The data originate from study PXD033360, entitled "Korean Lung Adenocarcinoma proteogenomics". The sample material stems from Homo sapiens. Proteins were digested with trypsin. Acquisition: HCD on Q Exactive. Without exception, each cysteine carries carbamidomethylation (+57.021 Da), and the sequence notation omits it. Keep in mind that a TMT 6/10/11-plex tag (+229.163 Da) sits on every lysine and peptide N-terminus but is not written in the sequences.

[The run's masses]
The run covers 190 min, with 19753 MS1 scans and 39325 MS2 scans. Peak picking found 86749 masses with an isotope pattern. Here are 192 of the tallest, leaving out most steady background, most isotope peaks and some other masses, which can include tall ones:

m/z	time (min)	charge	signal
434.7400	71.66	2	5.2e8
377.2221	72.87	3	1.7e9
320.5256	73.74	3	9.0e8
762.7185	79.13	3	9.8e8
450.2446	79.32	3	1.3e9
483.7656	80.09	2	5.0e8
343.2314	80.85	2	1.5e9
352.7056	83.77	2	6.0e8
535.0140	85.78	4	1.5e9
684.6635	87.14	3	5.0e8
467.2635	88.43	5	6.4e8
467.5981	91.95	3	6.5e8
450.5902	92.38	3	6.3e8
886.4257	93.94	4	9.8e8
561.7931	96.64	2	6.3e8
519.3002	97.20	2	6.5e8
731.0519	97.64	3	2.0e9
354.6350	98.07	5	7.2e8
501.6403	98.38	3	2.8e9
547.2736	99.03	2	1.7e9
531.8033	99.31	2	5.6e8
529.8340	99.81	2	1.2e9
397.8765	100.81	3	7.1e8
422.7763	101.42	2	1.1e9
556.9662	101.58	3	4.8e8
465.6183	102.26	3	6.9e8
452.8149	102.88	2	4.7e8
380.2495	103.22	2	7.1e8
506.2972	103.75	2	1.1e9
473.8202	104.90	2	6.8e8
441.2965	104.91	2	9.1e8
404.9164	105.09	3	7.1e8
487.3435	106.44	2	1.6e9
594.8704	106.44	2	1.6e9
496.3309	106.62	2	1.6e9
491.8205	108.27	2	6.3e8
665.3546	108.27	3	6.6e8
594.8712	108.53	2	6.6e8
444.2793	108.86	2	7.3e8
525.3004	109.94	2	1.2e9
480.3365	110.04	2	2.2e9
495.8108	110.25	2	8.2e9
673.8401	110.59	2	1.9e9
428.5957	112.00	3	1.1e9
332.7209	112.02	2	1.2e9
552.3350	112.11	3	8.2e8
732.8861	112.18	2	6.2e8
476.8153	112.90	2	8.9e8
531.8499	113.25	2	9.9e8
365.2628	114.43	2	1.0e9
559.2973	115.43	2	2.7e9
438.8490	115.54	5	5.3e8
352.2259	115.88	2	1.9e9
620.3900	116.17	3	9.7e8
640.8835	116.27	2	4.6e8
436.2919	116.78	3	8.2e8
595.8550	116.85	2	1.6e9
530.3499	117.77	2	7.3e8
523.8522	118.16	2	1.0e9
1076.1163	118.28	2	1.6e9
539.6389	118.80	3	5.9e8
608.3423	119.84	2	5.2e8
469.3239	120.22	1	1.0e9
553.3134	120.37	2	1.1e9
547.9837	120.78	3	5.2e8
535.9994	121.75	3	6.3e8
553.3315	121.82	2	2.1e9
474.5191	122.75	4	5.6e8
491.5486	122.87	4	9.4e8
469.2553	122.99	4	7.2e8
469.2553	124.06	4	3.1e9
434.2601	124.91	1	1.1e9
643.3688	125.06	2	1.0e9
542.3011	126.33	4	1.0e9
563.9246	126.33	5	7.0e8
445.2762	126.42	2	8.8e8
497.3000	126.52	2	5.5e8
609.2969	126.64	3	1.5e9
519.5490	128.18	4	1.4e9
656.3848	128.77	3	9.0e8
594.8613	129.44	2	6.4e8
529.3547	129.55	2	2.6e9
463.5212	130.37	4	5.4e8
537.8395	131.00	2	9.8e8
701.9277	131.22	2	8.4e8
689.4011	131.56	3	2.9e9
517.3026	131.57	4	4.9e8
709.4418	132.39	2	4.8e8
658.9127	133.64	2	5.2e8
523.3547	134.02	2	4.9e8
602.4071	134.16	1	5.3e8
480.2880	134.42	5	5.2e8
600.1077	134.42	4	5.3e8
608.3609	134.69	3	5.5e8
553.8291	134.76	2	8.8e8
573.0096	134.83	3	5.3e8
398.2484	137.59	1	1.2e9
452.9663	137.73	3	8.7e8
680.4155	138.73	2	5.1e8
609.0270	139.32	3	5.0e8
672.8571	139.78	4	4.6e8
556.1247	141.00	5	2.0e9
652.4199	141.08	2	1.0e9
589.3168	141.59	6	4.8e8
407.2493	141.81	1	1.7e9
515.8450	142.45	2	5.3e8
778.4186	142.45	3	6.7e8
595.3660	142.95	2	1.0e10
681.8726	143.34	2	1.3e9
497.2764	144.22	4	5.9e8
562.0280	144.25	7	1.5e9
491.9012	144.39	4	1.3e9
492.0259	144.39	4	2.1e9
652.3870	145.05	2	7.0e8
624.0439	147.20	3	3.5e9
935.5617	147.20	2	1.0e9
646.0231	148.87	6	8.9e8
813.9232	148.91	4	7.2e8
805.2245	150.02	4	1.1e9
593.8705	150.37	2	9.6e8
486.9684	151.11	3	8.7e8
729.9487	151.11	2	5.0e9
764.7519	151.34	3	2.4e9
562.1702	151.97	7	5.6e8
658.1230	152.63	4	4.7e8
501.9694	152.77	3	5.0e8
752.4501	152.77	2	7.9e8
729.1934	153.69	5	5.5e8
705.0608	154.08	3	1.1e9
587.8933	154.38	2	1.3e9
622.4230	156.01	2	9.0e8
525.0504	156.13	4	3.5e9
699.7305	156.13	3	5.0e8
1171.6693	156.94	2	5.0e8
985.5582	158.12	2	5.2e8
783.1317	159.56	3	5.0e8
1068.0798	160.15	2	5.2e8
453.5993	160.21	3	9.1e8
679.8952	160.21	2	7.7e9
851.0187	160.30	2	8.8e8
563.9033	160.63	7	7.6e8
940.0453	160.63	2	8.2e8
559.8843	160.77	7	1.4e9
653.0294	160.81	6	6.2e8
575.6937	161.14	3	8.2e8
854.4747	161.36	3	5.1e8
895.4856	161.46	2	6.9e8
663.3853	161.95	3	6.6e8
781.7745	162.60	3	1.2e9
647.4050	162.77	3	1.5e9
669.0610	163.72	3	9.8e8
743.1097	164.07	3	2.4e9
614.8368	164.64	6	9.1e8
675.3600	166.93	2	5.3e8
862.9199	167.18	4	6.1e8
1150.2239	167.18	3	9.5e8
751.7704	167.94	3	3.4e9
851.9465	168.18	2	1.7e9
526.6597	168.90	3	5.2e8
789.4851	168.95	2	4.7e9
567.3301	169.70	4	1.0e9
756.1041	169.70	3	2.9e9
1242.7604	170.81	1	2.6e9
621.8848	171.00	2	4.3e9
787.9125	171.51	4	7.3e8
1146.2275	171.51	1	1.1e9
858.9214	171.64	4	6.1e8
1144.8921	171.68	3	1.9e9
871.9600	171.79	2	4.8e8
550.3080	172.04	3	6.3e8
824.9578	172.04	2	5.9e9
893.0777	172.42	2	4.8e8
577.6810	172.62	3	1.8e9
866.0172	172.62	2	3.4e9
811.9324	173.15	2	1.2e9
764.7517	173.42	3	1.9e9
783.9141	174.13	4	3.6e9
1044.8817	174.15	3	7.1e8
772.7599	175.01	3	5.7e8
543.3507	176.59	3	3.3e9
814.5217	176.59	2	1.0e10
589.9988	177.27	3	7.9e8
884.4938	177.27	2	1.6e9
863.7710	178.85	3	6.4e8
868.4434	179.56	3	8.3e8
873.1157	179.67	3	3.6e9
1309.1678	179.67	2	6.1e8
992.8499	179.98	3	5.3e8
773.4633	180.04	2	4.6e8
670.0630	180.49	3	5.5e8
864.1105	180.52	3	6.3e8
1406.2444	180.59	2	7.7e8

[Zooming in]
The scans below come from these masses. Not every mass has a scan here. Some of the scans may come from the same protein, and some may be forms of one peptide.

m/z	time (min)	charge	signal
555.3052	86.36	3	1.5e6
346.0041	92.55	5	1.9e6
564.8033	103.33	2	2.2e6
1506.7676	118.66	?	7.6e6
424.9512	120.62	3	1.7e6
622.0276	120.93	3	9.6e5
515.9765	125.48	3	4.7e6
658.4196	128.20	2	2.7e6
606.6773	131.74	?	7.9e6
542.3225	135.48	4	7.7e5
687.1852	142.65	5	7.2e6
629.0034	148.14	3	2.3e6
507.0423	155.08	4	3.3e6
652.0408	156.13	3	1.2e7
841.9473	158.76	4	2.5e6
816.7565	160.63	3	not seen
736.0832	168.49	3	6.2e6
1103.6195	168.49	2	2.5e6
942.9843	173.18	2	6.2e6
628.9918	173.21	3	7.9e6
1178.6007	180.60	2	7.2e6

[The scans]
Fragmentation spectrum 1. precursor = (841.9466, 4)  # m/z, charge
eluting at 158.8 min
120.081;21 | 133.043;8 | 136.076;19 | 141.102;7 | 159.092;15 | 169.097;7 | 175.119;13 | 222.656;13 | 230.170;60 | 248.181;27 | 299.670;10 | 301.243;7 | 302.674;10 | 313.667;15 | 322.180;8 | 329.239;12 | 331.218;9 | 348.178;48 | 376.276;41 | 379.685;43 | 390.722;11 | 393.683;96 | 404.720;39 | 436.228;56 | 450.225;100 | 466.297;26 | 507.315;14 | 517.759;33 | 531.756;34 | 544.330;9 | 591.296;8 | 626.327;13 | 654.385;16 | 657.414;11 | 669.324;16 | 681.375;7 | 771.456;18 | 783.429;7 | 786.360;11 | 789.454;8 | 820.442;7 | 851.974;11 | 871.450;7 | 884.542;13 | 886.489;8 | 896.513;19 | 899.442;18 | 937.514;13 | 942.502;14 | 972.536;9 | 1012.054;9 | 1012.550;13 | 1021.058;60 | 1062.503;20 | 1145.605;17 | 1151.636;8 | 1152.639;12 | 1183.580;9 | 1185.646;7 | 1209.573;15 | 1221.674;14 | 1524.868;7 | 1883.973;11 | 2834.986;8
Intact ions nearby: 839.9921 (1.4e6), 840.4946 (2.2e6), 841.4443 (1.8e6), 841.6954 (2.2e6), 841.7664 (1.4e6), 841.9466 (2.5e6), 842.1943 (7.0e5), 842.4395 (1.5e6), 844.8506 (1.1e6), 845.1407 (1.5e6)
Assignments:
  376.28 y1 +K
  507.32 y2 +M
  654.39 y3 +F
  783.43 y4 +E
  896.51 y5 +I
  1221.67 y8 +PLD
  789.45 y11 2+ +SLR
  886.49 y13 2+ +GH
  972.54 y15 2+ +AT
  1021.06 y16 2+ +P
  329.24 b1 +V
  466.30 b2 +H
  626.33 b3 +C
  313.67 b3 2+
  786.36 b4 +C
  393.68 b4 2+
  899.44 b5 +L
  450.23 b5 2+
  1062.50 b6 +Y
  531.76 b6 2+
  1209.57 b7 +F
  1012.05 y16-H2O 2+
  1012.55 y16-NH3 2+
  301.24 a1
  871.45 a5
  141.10 internal PA-CO
  169.10 internal PA
  120.08 imm F
  133.04 imm C(cam)
  136.08 imm Y
  230.17 cleaved tag
Peptide call: VHCCLYFIPATGHSLRPLDIEFMK selected as M+2 99%
Protein: Septin-9 (SEPTIN9, Q9UHD8)

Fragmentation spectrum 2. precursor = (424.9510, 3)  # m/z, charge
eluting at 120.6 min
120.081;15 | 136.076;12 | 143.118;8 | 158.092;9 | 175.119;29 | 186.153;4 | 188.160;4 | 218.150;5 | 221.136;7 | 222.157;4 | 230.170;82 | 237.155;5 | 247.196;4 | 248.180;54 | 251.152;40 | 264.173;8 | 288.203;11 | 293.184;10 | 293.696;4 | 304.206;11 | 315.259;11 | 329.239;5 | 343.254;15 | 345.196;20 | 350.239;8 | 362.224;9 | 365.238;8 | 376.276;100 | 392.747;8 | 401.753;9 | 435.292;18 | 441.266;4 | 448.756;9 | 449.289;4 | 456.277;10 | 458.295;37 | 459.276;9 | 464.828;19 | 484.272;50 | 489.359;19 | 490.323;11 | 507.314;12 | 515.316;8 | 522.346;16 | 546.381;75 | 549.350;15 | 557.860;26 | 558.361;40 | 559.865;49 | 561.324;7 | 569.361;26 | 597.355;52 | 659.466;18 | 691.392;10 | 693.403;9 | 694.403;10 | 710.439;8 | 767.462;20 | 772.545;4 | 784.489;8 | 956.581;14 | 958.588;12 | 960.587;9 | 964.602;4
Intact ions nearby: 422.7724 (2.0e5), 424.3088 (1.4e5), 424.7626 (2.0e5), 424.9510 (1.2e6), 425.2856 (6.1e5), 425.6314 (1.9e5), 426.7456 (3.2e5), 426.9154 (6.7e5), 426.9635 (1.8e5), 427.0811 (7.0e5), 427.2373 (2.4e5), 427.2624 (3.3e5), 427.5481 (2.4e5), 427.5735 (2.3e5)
Assignments:
  376.28 y1 +K
  489.36 y2 +I
  546.38 y3 +G
  659.47 y4 +L
  772.55 y5 +L
  464.83 y6 2+ +R
  345.20 b1 +D
  251.15 b2 2+ +R
  784.49 b5 +LLG
  392.75 b5 2+
  449.29 b6 2+ +I
  484.27 b2-NH3
  597.36 b3-NH3
  710.44 b4-NH3
  767.46 b5-NH3
  230.17 cleaved tag
Peptide call: DRLLGIK 99%
Protein: Bromodomain adjacent to zinc finger domain protein 1A (BAZ1A, Q9NRL2)

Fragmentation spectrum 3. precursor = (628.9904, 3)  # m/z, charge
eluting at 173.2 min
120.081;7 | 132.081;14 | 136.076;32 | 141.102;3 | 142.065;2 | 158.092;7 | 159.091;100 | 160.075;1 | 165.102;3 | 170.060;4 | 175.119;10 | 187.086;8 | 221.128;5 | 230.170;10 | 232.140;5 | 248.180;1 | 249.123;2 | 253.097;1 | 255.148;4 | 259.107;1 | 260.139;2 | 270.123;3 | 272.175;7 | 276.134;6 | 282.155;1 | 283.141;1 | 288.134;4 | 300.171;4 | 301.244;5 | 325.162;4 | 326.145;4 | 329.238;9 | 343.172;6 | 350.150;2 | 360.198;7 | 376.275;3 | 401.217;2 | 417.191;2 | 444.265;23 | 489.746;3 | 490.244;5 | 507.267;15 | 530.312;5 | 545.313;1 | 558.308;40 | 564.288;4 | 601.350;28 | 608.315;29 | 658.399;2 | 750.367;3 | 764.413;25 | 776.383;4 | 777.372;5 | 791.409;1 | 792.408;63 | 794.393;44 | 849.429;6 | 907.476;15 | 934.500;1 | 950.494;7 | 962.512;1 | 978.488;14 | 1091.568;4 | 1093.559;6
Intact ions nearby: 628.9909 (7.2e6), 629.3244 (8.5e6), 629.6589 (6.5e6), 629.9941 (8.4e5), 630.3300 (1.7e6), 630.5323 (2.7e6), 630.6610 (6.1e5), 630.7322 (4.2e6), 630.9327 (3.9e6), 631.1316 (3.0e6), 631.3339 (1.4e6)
Assignments:
  175.12 y1 +R
  232.14 y2 +G
  360.20 y3 +Q
  507.27 y4 +F
  608.32 y5 +T
  794.39 y6 +W
  907.48 y7 +L
  1093.56 y8 +W
  329.24 b1 +V
  444.27 b2 +D
  558.31 b3 +N
  792.41 b5 +AY
  978.49 b6 +W
  1091.57 b7 +L
  158.09 y1-NH3
  343.17 y3-NH3
  490.24 y4-NH3
  776.38 y6-H2O
  777.37 y6-NH3
  301.24 a1
  530.31 a3
  764.41 a5
  950.49 a6
  221.13 internal TF-CO
  249.12 internal TF
  260.14 internal WT-CO
  270.12 internal WT-H2O
  272.18 internal WL-CO
  276.13 internal FQ
  288.13 internal WT
  300.17 internal WL
  350.15 internal YW
  401.22 internal LWT
  120.08 imm F
  136.08 imm Y
  159.09 imm W
  230.17 cleaved tag
Peptide call: VDNAYWLWTFQGR 99%
Protein: Eukaryotic translation initiation factor 3 subunit B (EIF3B, P55884)

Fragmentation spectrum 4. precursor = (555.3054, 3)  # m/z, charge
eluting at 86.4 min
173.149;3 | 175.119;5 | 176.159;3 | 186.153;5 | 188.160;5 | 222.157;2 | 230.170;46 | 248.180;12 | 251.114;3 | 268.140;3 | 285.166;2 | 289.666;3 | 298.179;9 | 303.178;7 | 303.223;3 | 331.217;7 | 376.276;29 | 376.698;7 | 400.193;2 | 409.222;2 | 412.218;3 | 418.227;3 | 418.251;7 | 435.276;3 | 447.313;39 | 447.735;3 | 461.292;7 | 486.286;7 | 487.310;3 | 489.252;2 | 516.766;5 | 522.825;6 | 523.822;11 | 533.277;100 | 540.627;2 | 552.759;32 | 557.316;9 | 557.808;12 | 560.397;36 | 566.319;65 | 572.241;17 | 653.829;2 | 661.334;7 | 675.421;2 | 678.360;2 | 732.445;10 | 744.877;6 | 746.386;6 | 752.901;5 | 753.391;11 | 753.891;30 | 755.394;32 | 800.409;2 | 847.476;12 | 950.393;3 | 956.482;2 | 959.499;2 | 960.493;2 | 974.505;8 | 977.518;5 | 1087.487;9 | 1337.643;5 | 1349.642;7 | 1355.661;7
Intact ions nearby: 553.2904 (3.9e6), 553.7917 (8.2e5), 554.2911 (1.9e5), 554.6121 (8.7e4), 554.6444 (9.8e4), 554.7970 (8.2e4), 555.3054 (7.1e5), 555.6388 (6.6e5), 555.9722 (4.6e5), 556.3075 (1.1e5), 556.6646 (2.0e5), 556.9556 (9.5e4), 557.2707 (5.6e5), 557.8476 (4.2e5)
Assignments:
  376.28 y1 +K
  447.31 y2 +A
  560.40 y3 +I
  675.42 y4 +D
  732.45 y5 +G
  847.48 y6 +N[Deamidated]
  566.32 y8 2+ +QR
  331.22 b1 +T
  418.25 b2 +S
  533.28 b3 +D
  661.33 b4 +Q
  409.22 b5 2+ +R
  552.76 b8 2+ +N[Deamidated]GD
  557.32 y8-H2O 2+
  557.81 y8-NH3 2+
  800.41 b5-NH3
  1087.49 b8-NH3
  303.22 a1
  285.17 internal QR
  400.19 internal DQR
  230.17 cleaved tag
Peptide call: TSDQRN[Deamidated]GDIAK 99%
Protein: Ensconsin (MAP7, Q14244)

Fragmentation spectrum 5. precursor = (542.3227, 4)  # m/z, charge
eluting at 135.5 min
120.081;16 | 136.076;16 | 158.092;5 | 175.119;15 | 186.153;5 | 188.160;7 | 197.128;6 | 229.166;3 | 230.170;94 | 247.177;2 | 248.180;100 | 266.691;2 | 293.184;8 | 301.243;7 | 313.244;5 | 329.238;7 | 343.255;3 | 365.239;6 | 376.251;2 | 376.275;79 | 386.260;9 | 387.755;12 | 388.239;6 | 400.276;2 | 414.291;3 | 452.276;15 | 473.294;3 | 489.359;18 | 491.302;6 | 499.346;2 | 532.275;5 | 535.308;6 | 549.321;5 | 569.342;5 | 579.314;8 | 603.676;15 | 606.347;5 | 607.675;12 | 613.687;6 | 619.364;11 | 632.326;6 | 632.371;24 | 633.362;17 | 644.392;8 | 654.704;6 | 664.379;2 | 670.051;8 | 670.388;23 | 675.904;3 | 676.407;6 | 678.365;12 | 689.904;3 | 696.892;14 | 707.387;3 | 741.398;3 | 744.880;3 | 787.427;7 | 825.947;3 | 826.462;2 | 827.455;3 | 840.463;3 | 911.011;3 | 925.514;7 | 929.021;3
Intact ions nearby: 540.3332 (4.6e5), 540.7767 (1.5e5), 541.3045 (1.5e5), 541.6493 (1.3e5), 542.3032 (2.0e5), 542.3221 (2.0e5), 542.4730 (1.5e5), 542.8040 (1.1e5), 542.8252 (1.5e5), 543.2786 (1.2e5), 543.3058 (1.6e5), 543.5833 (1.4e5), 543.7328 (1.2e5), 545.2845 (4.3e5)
Assignments:
  376.28 y1 +K
  266.69 y2 2+ +R
  387.76 y4 2+ +IE
  452.28 y5 2+ +E
  329.24 b1 +V
  386.26 b2 +G
  549.32 b3 +Y
  678.37 b4 +E
  632.37 b7 2+ +LKD
  696.89 b8 2+ +E
  644.39 y3-NH3
  911.01 y11-NH3 2+
  301.24 a1
  136.08 imm Y
  230.17 cleaved tag
Peptide call: VGYELKDEIERK 99%
Protein: U4/U6 small nuclear ribonucleoprotein Prp31 (PRPF31, Q8WWY3)

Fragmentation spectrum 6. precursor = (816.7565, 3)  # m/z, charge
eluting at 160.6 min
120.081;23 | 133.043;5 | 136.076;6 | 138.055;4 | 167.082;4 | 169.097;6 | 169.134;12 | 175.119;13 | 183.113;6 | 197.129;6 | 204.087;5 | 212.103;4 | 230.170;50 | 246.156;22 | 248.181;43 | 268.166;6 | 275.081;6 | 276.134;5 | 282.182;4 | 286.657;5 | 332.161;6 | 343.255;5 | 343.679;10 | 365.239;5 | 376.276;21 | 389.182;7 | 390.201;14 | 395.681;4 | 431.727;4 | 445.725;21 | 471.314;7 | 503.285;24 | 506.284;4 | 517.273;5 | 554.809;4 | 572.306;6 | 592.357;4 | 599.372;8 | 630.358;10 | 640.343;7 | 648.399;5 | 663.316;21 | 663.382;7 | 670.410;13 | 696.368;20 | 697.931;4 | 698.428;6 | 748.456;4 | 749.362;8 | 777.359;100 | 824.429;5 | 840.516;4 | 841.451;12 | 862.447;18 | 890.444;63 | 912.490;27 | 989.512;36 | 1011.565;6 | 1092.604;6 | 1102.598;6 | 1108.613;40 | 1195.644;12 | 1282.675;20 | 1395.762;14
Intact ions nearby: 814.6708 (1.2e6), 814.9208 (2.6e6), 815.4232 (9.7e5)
Assignments:
  175.12 y1 +R
  246.16 y2 +A
  517.27 y5 +AAE
  630.36 y6 +L
  390.20 b1 +C
  503.29 b2 +L
  663.32 b3 +C
  777.36 b4 +N
  890.44 b5 +L
  989.51 b6 +V
  1102.60 b7 +L
  841.45 y8-CH4SO
  912.49 y9-CH4SO
  1011.57 y10-CH4SO
  1108.61 y11-CH4SO
  1195.64 y12-CH4SO
  1282.68 y13-CH4SO
  1395.76 y14-CH4SO
  749.36 a4
  862.45 a5
  268.17 internal PVA
  332.16 internal M[Oxidation]LA
  133.04 imm C(cam)
  230.17 cleaved tag
Peptide call: CLCNLVLSSPVAQM[Oxidation]LAAEAR 99%
Protein: Chaperone Ric-8A (RIC8A, Q9NPQ8)

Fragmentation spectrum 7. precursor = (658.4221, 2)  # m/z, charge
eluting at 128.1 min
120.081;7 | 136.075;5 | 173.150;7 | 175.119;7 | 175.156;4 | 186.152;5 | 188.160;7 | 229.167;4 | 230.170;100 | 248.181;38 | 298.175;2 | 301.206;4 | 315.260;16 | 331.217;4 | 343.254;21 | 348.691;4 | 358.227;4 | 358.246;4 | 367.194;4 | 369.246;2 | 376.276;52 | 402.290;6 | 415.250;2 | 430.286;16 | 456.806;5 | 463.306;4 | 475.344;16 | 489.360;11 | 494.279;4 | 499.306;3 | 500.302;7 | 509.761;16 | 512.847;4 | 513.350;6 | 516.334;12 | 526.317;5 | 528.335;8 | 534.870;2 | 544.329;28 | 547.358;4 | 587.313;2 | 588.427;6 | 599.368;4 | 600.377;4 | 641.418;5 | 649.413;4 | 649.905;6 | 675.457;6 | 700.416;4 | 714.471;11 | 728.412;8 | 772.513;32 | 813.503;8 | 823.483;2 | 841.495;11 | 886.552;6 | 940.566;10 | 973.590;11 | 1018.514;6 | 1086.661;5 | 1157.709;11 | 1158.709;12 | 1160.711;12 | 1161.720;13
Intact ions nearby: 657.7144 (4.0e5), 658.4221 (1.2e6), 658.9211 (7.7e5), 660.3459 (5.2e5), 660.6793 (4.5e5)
Assignments:
  376.28 y1 +K
  475.34 y2 +V
  588.43 y3 +L
  675.46 y4 +S
  772.51 y5 +P
  886.55 y6 +N
  973.59 y7 +S
  343.25 b1 +L
  430.29 b2 +S
  544.33 b3 +N
  728.41 b5 +PS
  841.50 b6 +L
  940.57 b7 +V
  526.32 b3-H2O
  823.48 b6-H2O
  315.26 a1
  402.29 a2
  516.33 a3
  700.42 a5
  813.50 a6
  649.41 precursor-H2O 2+
  649.91 precursor-NH3 2+
  298.18 internal PSL
  230.17 cleaved tag
Peptide call: LSNPSLVK 99%
Protein: Bromodomain adjacent to zinc finger domain protein 1A (BAZ1A, Q9NRL2)

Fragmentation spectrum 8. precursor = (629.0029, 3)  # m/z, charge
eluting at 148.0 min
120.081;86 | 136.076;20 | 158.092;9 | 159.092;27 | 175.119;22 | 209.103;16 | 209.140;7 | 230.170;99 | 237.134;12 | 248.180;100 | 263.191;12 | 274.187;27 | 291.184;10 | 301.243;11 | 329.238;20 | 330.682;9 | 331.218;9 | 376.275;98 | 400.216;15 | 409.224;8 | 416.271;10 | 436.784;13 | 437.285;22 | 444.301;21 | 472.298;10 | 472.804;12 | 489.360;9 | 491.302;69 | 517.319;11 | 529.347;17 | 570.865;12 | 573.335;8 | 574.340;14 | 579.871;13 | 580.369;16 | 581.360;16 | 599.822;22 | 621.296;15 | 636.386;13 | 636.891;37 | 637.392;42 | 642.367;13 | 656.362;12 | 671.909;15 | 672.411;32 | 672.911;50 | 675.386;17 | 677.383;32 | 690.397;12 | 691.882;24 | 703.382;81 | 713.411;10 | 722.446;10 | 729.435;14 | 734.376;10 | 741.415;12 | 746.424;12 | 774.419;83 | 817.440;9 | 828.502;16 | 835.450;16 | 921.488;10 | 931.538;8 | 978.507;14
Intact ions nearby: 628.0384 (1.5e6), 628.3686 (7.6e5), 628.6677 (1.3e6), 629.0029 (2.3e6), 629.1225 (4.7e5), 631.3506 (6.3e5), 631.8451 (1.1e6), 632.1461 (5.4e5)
Assignments:
  376.28 y1 +K
  491.30 y2 +D
  677.38 y3 +W
  835.45 y5 +GT
  329.24 b1 +V
  416.27 b2 +S
  517.32 b3 +T
  574.34 b4 +G
  703.38 b5 +E
  774.42 b6 +A
  921.49 b7 +F
  978.51 b8 +G
  330.68 y3-NH3 2+
  817.44 y5-H2O
  409.22 y5-H2O 2+
  301.24 a1
  675.39 a5
  746.42 a6
  120.08 imm F
  159.09 imm W
  230.17 cleaved tag
Peptide call: VSTGEAFGAGTWDK selected as M+1 99%
Protein: Polyunsaturated fatty acid lipoxygenase ALOX15B (ALOX15B, O15296)

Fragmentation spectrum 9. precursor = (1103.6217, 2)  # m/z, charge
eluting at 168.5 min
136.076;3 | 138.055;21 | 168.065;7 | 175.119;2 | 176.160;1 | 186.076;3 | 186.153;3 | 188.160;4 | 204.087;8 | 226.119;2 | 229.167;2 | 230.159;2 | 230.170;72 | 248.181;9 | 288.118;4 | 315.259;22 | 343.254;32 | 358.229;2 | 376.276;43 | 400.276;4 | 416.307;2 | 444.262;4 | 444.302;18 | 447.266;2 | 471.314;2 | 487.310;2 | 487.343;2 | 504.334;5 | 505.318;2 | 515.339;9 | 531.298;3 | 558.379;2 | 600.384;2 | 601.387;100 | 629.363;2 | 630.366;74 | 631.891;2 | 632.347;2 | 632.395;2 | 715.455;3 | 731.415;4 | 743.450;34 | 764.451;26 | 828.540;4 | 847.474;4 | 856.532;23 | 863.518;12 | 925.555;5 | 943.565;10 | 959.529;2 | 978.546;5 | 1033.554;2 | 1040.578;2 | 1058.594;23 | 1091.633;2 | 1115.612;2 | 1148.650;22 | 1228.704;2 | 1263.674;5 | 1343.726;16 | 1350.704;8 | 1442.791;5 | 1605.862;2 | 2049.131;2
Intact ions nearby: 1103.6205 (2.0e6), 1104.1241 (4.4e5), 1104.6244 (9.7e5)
Assignments:
  376.28 y1 +K
  504.33 y2 +Q
  601.39 y3 +P
  764.45 y4 +Y
  863.52 y5 +V
  978.55 y6 +D
  1091.63 y7 +I
  1148.65 y8 +G
  1263.67 y9 +N[Deamidated]
  632.35 y9 2+
  1350.70 y10 +S
  343.25 b1 +I
  444.30 b2 +T
  515.34 b3 +A
  630.37 b4 +D
  743.45 b5 +L
  856.53 b6 +L
  943.57 b7 +S
  1058.59 b8 +N[Deamidated]
  1115.61 b9 +G
  1228.70 b10 +I
  1343.73 b11 +D
  1442.79 b12 +V
  1605.86 b13 +Y
  487.31 y2-NH3
  925.56 b7-H2O
  1040.58 b8-H2O
  315.26 a1
  416.31 a2
  487.34 a3
  715.46 a5
  828.54 a6
  226.12 internal PQ
  288.12 internal TAD
  136.08 imm Y
  230.17 cleaved tag
Peptide call: ITADLLSN[Deamidated]GIDVYPQK 99%
Protein: Septin-9 (SEPTIN9, Q9UHD8)

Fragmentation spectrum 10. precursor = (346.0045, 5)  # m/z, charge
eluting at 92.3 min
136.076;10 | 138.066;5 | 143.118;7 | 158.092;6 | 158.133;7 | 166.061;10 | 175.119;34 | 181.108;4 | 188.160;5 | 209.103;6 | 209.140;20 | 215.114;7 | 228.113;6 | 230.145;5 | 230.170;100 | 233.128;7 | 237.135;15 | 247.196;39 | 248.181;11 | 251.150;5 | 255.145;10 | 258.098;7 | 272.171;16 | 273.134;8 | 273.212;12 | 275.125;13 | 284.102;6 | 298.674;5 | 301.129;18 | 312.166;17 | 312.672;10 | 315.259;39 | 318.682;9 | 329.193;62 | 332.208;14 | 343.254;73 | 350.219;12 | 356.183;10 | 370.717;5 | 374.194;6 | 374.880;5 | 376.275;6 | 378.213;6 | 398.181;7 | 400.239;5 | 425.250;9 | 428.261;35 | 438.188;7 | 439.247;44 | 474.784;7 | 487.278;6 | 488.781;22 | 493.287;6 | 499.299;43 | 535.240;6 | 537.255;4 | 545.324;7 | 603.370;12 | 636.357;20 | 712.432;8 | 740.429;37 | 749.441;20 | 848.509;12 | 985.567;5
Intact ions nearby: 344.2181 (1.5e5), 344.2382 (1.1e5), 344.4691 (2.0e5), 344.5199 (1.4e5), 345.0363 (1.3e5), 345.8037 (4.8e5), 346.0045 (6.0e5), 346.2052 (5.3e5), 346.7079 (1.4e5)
Assignments:
  175.12 y1 +R
  272.17 y2 +P
  329.19 y3 +G
  428.26 y4 +V
  499.30 y5 +A
  636.36 y6 +H
  318.68 y6 2+
  749.44 y7 +I
  848.51 y8 +V
  985.57 y9 +H
  493.29 y9 2+
  374.88 y10 3+ +H
  343.25 b1 +L
  603.37 b3 +PY
  740.43 b4 +H
  370.72 b4 2+
  439.25 b5 2+ +H
  488.78 b6 2+ +V
  545.32 b7 2+ +I
  158.09 y1-NH3
  255.15 y2-NH3
  312.17 y3-NH3
  315.26 a1
  712.43 a4
  181.11 internal HA-CO
  209.10 internal HA
  209.14 internal HV-CO
  237.14 internal HV
  251.15 internal IH
  273.13 internal YH-CO
  275.13 internal HH
  301.13 internal YH
  350.22 internal HVI
  374.19 internal HHV
  398.18 internal PYH
  438.19 internal YHH
  487.28 internal HHVI
  535.24 internal PYHH
  537.26 internal YHHV
  136.08 imm Y
  230.17 cleaved tag
Peptide call: LPYHHVIHAVGPR selected as M+1 99%
Protein: Protein mono-ADP-ribosyltransferase PARP14 (PARP14, Q460N5)

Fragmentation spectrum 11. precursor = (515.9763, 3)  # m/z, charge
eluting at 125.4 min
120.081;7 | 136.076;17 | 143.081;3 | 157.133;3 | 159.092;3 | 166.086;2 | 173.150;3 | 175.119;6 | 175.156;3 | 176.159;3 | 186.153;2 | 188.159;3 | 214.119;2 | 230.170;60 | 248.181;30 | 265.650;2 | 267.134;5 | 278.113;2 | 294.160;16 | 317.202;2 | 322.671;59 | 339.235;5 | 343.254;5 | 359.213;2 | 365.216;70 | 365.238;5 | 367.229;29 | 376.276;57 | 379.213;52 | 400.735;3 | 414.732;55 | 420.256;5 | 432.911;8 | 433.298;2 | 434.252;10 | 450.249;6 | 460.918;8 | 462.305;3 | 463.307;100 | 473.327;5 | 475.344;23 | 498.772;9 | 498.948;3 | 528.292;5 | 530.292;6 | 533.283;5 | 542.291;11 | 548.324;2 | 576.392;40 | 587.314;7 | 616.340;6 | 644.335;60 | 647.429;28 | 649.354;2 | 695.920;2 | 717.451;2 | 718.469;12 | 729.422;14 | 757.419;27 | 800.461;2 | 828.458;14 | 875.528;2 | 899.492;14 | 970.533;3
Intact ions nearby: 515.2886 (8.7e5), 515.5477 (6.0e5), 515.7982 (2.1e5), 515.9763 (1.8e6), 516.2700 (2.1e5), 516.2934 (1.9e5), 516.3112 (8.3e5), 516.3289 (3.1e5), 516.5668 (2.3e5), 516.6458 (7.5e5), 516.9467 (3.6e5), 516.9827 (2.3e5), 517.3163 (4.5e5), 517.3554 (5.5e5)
Assignments:
  376.28 y1 +K
  463.31 y2 +S
  576.39 y3 +L
  647.43 y4 +A
  718.47 y5 +A
  367.23 b1 +H
  530.29 b2 +Y
  265.65 b2 2+
  587.31 b3 +G
  294.16 b3 2+
  644.34 b4 +G
  322.67 b4 2+
  757.42 b5 +L
  379.21 b5 2+
  828.46 b6 +A
  414.73 b6 2+
  899.49 b7 +A
  450.25 b7 2+
  970.53 b8 +A
  339.24 a1
  616.34 a4
  729.42 a5
  800.46 a6
  143.08 internal AA
  214.12 internal AAA
  278.11 internal YGG
  136.08 imm Y
  230.17 cleaved tag
Peptide call: HYGGLAAALSK 99%
Protein: Protein mono-ADP-ribosyltransferase PARP14 (PARP14, Q460N5)

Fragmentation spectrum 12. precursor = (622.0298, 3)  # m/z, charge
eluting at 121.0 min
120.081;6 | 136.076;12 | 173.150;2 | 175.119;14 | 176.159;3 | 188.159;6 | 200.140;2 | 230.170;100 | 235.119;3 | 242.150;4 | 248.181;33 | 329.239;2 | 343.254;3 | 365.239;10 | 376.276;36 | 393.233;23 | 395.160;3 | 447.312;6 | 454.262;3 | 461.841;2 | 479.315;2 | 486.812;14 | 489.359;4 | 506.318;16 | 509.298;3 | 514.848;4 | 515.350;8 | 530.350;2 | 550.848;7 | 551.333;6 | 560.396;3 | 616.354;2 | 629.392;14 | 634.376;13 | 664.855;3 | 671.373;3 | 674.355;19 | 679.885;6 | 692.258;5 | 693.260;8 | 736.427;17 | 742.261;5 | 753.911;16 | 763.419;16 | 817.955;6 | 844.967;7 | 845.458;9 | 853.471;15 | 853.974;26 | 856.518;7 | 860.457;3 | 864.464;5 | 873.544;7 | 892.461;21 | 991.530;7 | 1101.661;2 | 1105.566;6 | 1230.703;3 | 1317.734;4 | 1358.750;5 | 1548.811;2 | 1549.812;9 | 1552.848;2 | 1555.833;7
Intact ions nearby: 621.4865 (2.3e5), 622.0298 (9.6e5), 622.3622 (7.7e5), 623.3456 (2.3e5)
Assignments:
  376.28 y1 +K
  873.54 y5
  486.81 y6 2+ +V
  1101.66 y7 +E
  551.33 y7 2+
  1230.70 y8 +E
  1358.75 y9 +Q
  679.89 y9 2+
  736.43 y10 2+ +L
  393.23 b1 +Y
  506.32 b2 +L
  634.38 b3 +Q
  763.42 b4 +E
  892.46 b5 +E
  991.53 b6 +V
  1105.57 b7 +N
  515.35 y2-NH3
  629.39 y3-NH3
  856.52 y5-NH3
  671.37 y9-NH3 2+
  365.24 a1
  864.46 a5
  616.35 precursor-NH3 3+
  242.15 internal LQ
  136.08 imm Y
  230.17 cleaved tag
Peptide call: YLQEEVNINRK 99%
Protein: Septin-9 (SEPTIN9, Q9UHD8)

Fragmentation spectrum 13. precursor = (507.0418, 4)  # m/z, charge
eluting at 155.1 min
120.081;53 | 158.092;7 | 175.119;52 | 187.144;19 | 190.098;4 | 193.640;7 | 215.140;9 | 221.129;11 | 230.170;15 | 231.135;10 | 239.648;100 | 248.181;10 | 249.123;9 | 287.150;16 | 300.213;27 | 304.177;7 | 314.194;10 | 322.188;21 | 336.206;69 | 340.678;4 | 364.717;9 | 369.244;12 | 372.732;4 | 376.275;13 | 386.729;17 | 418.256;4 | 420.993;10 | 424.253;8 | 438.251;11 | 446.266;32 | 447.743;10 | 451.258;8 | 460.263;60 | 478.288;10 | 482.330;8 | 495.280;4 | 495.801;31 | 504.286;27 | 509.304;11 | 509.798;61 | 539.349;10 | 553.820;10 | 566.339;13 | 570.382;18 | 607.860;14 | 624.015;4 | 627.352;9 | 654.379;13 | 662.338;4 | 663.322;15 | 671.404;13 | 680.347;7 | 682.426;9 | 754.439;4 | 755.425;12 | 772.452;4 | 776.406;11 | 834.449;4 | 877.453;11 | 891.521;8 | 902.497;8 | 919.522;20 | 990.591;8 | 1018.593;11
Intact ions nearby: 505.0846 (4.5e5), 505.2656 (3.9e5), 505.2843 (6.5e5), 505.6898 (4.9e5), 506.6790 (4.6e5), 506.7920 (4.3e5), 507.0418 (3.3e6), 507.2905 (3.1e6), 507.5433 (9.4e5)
Assignments:
  175.12 y1 +R
  478.29 y3 +FR
  239.65 y3 2+
  680.35 y5 +SD
  340.68 y5 2+
  447.74 y7 2+ +TL
  504.29 y8 2+ +L
  553.82 y9 2+ +V
  627.35 y10 2+ +F
  193.64 b1 2+ +R
  671.40 b4 +LGD
  336.21 b4 2+
  772.45 b5 +T
  386.73 b5 2+
  919.52 b6 +F
  460.26 b6 2+
  1018.59 b7 +V
  509.80 b7 2+
  566.34 b8 2+ +L
  158.09 y1-NH3
  314.19 y2-NH3
  231.14 y3-NH3 2+
  662.34 y5-H2O
  663.32 y5-NH3
  776.41 y6-NH3
  877.45 y7-NH3
  495.28 y8-H2O 2+
  482.33 b2-NH3
  539.35 b3-NH3
  654.38 b4-NH3
  754.44 b5-H2O
  755.43 b5-NH3
  902.50 b6-NH3
  451.26 b6-H2O 2+
  607.86 b9-H2O 2+
  891.52 a6
  990.59 a7
  187.14 internal LT-CO
  215.14 internal LT
  221.13 internal TF-CO
  249.12 internal TF
  304.18 internal FR
  120.08 imm F
  230.17 cleaved tag
Peptide call: RLGDTFVLTLSDFRR 99%
Protein: T-cell surface glycoprotein CD8 alpha chain (CD8A, P01732)

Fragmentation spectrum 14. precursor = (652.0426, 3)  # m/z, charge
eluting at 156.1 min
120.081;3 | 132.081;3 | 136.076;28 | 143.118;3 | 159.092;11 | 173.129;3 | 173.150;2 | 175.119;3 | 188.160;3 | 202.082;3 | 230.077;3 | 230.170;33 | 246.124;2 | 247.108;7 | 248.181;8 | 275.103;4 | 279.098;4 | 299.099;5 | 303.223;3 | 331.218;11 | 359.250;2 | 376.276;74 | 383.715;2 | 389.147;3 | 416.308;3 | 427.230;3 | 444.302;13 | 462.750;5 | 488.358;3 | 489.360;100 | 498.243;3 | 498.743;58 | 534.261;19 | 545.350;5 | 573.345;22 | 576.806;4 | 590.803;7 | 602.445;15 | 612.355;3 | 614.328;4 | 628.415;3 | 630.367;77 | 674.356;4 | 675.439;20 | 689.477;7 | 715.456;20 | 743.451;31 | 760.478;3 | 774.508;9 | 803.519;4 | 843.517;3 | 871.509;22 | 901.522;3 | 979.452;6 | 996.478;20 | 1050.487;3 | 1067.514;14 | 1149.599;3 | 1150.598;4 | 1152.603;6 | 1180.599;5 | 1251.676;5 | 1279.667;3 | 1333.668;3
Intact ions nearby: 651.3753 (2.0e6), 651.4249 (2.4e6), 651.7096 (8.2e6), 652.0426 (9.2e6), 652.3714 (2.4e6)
Assignments:
  376.28 y1 +K
  489.36 y2 +L
  675.44 y3 +W
  774.51 y4 +V
  444.30 y5 2+ +I
  996.48 b6
  498.74 b6 2+
  1067.51 b7 +A
  534.26 b7 2+
  1180.60 b8 +I
  590.80 b8 2+
  1279.67 b9 +V
  359.25 y1-NH3
  614.33 b3-NH3
  979.45 b6-NH3
  1050.49 b7-NH3
  1152.60 a8
  1251.68 a9
  136.08 imm Y
  159.09 imm W
  230.17 cleaved tag
Peptide call: RMNYSDAIVWLK 90%
Protein: Asparagine--tRNA ligase, cytoplasmic (NARS1, O43776)

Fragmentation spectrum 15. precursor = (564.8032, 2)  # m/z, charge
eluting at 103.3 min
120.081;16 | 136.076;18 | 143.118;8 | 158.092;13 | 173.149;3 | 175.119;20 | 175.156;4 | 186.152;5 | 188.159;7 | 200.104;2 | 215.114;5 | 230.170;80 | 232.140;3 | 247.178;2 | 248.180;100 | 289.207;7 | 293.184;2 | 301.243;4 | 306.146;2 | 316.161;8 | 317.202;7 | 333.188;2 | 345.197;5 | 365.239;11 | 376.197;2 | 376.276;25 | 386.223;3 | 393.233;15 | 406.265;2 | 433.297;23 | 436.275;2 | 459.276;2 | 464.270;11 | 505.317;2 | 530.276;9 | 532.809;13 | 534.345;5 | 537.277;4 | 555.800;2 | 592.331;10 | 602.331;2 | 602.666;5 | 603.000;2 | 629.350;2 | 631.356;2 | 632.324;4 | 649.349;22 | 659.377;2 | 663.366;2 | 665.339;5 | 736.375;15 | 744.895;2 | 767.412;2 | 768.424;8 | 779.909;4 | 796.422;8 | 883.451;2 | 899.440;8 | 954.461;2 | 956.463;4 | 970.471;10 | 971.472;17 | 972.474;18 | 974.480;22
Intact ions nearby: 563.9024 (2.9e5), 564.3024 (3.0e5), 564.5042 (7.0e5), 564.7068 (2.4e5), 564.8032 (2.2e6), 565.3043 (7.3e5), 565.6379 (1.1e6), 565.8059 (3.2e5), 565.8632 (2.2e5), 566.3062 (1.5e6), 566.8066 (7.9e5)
Assignments:
  175.12 y1 +R
  232.14 y2 +G
  333.19 y3 +T
  537.28 y5 +GF
  665.34 y6 +Q
  736.38 y7 +A
  393.23 b1 +Y
  464.27 b2 +A
  592.33 b3 +Q
  649.35 b4 +G
  796.42 b5 +F
  158.09 y1-NH3
  215.11 y2-NH3
  316.16 y3-NH3
  632.32 b4-NH3
  365.24 a1
  436.28 a2
  768.42 a5
  555.80 precursor-H2O 2+
  306.15 internal GFT
  120.08 imm F
  136.08 imm Y
  230.17 cleaved tag
Peptide call: YAQGFTGR 99%
Protein: Immunoglobulin heavy variable 7-4-1 (IGHV7-4-1, A0A0J9YVY3) (or a close relative)

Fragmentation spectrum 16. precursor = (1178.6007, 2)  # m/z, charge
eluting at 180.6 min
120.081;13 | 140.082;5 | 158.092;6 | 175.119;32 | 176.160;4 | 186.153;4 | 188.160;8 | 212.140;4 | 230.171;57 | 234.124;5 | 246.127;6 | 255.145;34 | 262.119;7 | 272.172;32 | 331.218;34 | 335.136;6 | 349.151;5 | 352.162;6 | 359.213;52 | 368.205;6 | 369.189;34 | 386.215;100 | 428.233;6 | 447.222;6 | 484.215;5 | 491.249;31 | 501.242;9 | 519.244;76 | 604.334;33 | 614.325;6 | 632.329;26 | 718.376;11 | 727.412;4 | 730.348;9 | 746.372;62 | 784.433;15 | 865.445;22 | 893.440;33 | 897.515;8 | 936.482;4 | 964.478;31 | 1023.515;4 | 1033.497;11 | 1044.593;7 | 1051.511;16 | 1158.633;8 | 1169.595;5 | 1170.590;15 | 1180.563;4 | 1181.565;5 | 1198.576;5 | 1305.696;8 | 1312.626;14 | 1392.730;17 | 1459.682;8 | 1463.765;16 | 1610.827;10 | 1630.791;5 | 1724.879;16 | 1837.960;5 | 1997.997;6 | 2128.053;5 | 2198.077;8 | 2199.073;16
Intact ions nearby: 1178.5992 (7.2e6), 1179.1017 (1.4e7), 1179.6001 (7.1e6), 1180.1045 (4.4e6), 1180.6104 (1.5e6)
Assignments:
  175.12 y1 +R
  272.17 y2 +P
  386.22 y3 +N
  501.24 y4 +D
  614.33 y5 +L
  727.41 y6 +L
  784.43 y7 +G
  897.52 y8 +L
  1044.59 y9 +F
  1158.63 y10 +N
  1305.70 y11 +F
  1392.73 y12 +S
  1463.77 y13 +A
  1610.83 y14 +F
  1724.88 y15 +N
  1837.96 y16 +I
  1998.00 y17 +C
  359.21 b1 +E
  519.24 b2 +C
  632.33 b3 +I
  746.37 b4 +N
  893.44 b5 +F
  964.48 b6 +A
  1051.51 b7 +S
  1198.58 b8 +F
  1312.63 b9 +N
  1459.68 b10 +F
  158.09 y1-NH3
  255.15 y2-NH3
  368.21 y3-H2O
  369.19 y3-NH3
  484.22 y4-NH3
  1033.50 b7-H2O
  1180.56 b8-H2O
  331.22 a1
  491.25 a2
  604.33 a3
  718.38 a4
  865.45 a5
  936.48 a6
  1023.52 a7
  1170.59 a8
  1169.60 precursor-H2O 2+
  234.12 internal NF-CO
  262.12 internal NF
  349.15 internal SFN
  120.08 imm F
  230.17 cleaved tag
  1181.57 b8-H2O 13C
Peptide call: ECINFASFNFLGLLDNPR 99%
Protein: Serine palmitoyltransferase 1 (SPTLC1, O15269)

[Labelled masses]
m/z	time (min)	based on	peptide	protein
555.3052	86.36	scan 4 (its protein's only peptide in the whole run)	TSDQRN[Deamidated]GDIAK	MAP7 (rests on one peptide)
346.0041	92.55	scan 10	LPYHHVIHAVGPR selected as M+1	PARP14
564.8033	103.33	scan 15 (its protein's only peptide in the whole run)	YAQGFTGR	IGHV7-4-1 (or a close relative) (rests on one peptide)
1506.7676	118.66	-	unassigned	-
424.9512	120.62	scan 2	DRLLGIK	BAZ1A
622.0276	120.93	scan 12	YLQEEVNINRK	SEPTIN9
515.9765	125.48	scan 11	HYGGLAAALSK	PARP14
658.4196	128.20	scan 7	LSNPSLVK	BAZ1A
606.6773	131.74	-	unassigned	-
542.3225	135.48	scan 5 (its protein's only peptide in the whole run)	VGYELKDEIERK	PRPF31 (rests on one peptide)
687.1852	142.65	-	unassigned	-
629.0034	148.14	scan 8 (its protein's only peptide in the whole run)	VSTGEAFGAGTWDK selected as M+1	ALOX15B (rests on one peptide)
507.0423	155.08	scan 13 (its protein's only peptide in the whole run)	RLGDTFVLTLSDFRR	CD8A (rests on one peptide)
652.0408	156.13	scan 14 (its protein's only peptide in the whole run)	RMNYSDAIVWLK	NARS1 (rests on one peptide)
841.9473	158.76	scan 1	VHCCLYFIPATGHSLRPLDIEFMK selected as M+2	SEPTIN9
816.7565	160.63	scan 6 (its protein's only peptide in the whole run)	CLCNLVLSSPVAQM[Oxidation]LAAEAR	RIC8A (rests on one peptide)
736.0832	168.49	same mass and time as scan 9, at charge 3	ITADLLSN[Deamidated]GIDVYPQK	SEPTIN9
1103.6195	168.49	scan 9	ITADLLSN[Deamidated]GIDVYPQK	SEPTIN9
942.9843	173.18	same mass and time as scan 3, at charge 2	VDNAYWLWTFQGR	EIF3B
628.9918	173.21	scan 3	VDNAYWLWTFQGR	EIF3B
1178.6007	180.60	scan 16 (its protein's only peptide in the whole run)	ECINFASFNFLGLLDNPR	SPTLC1 (rests on one peptide)

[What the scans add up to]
- Scans 1, 9 and 12: 3 peptides of Septin-9 (SEPTIN9, Q9UHD8). These scans cover residues 390-400, 408-431 and 461-476 of its 586 residues.
- Scans 2 and 7: 2 peptides of Bromodomain adjacent to zinc finger domain protein 1A (BAZ1A, Q9NRL2). These scans cover residues 591-598 and 1050-1056 of its 1556 residues.
- Scans 10 and 11: 2 peptides of Protein mono-ADP-ribosyltransferase PARP14 (PARP14, Q460N5). These scans cover residues 829-839 and 872-884 of its 1801 residues.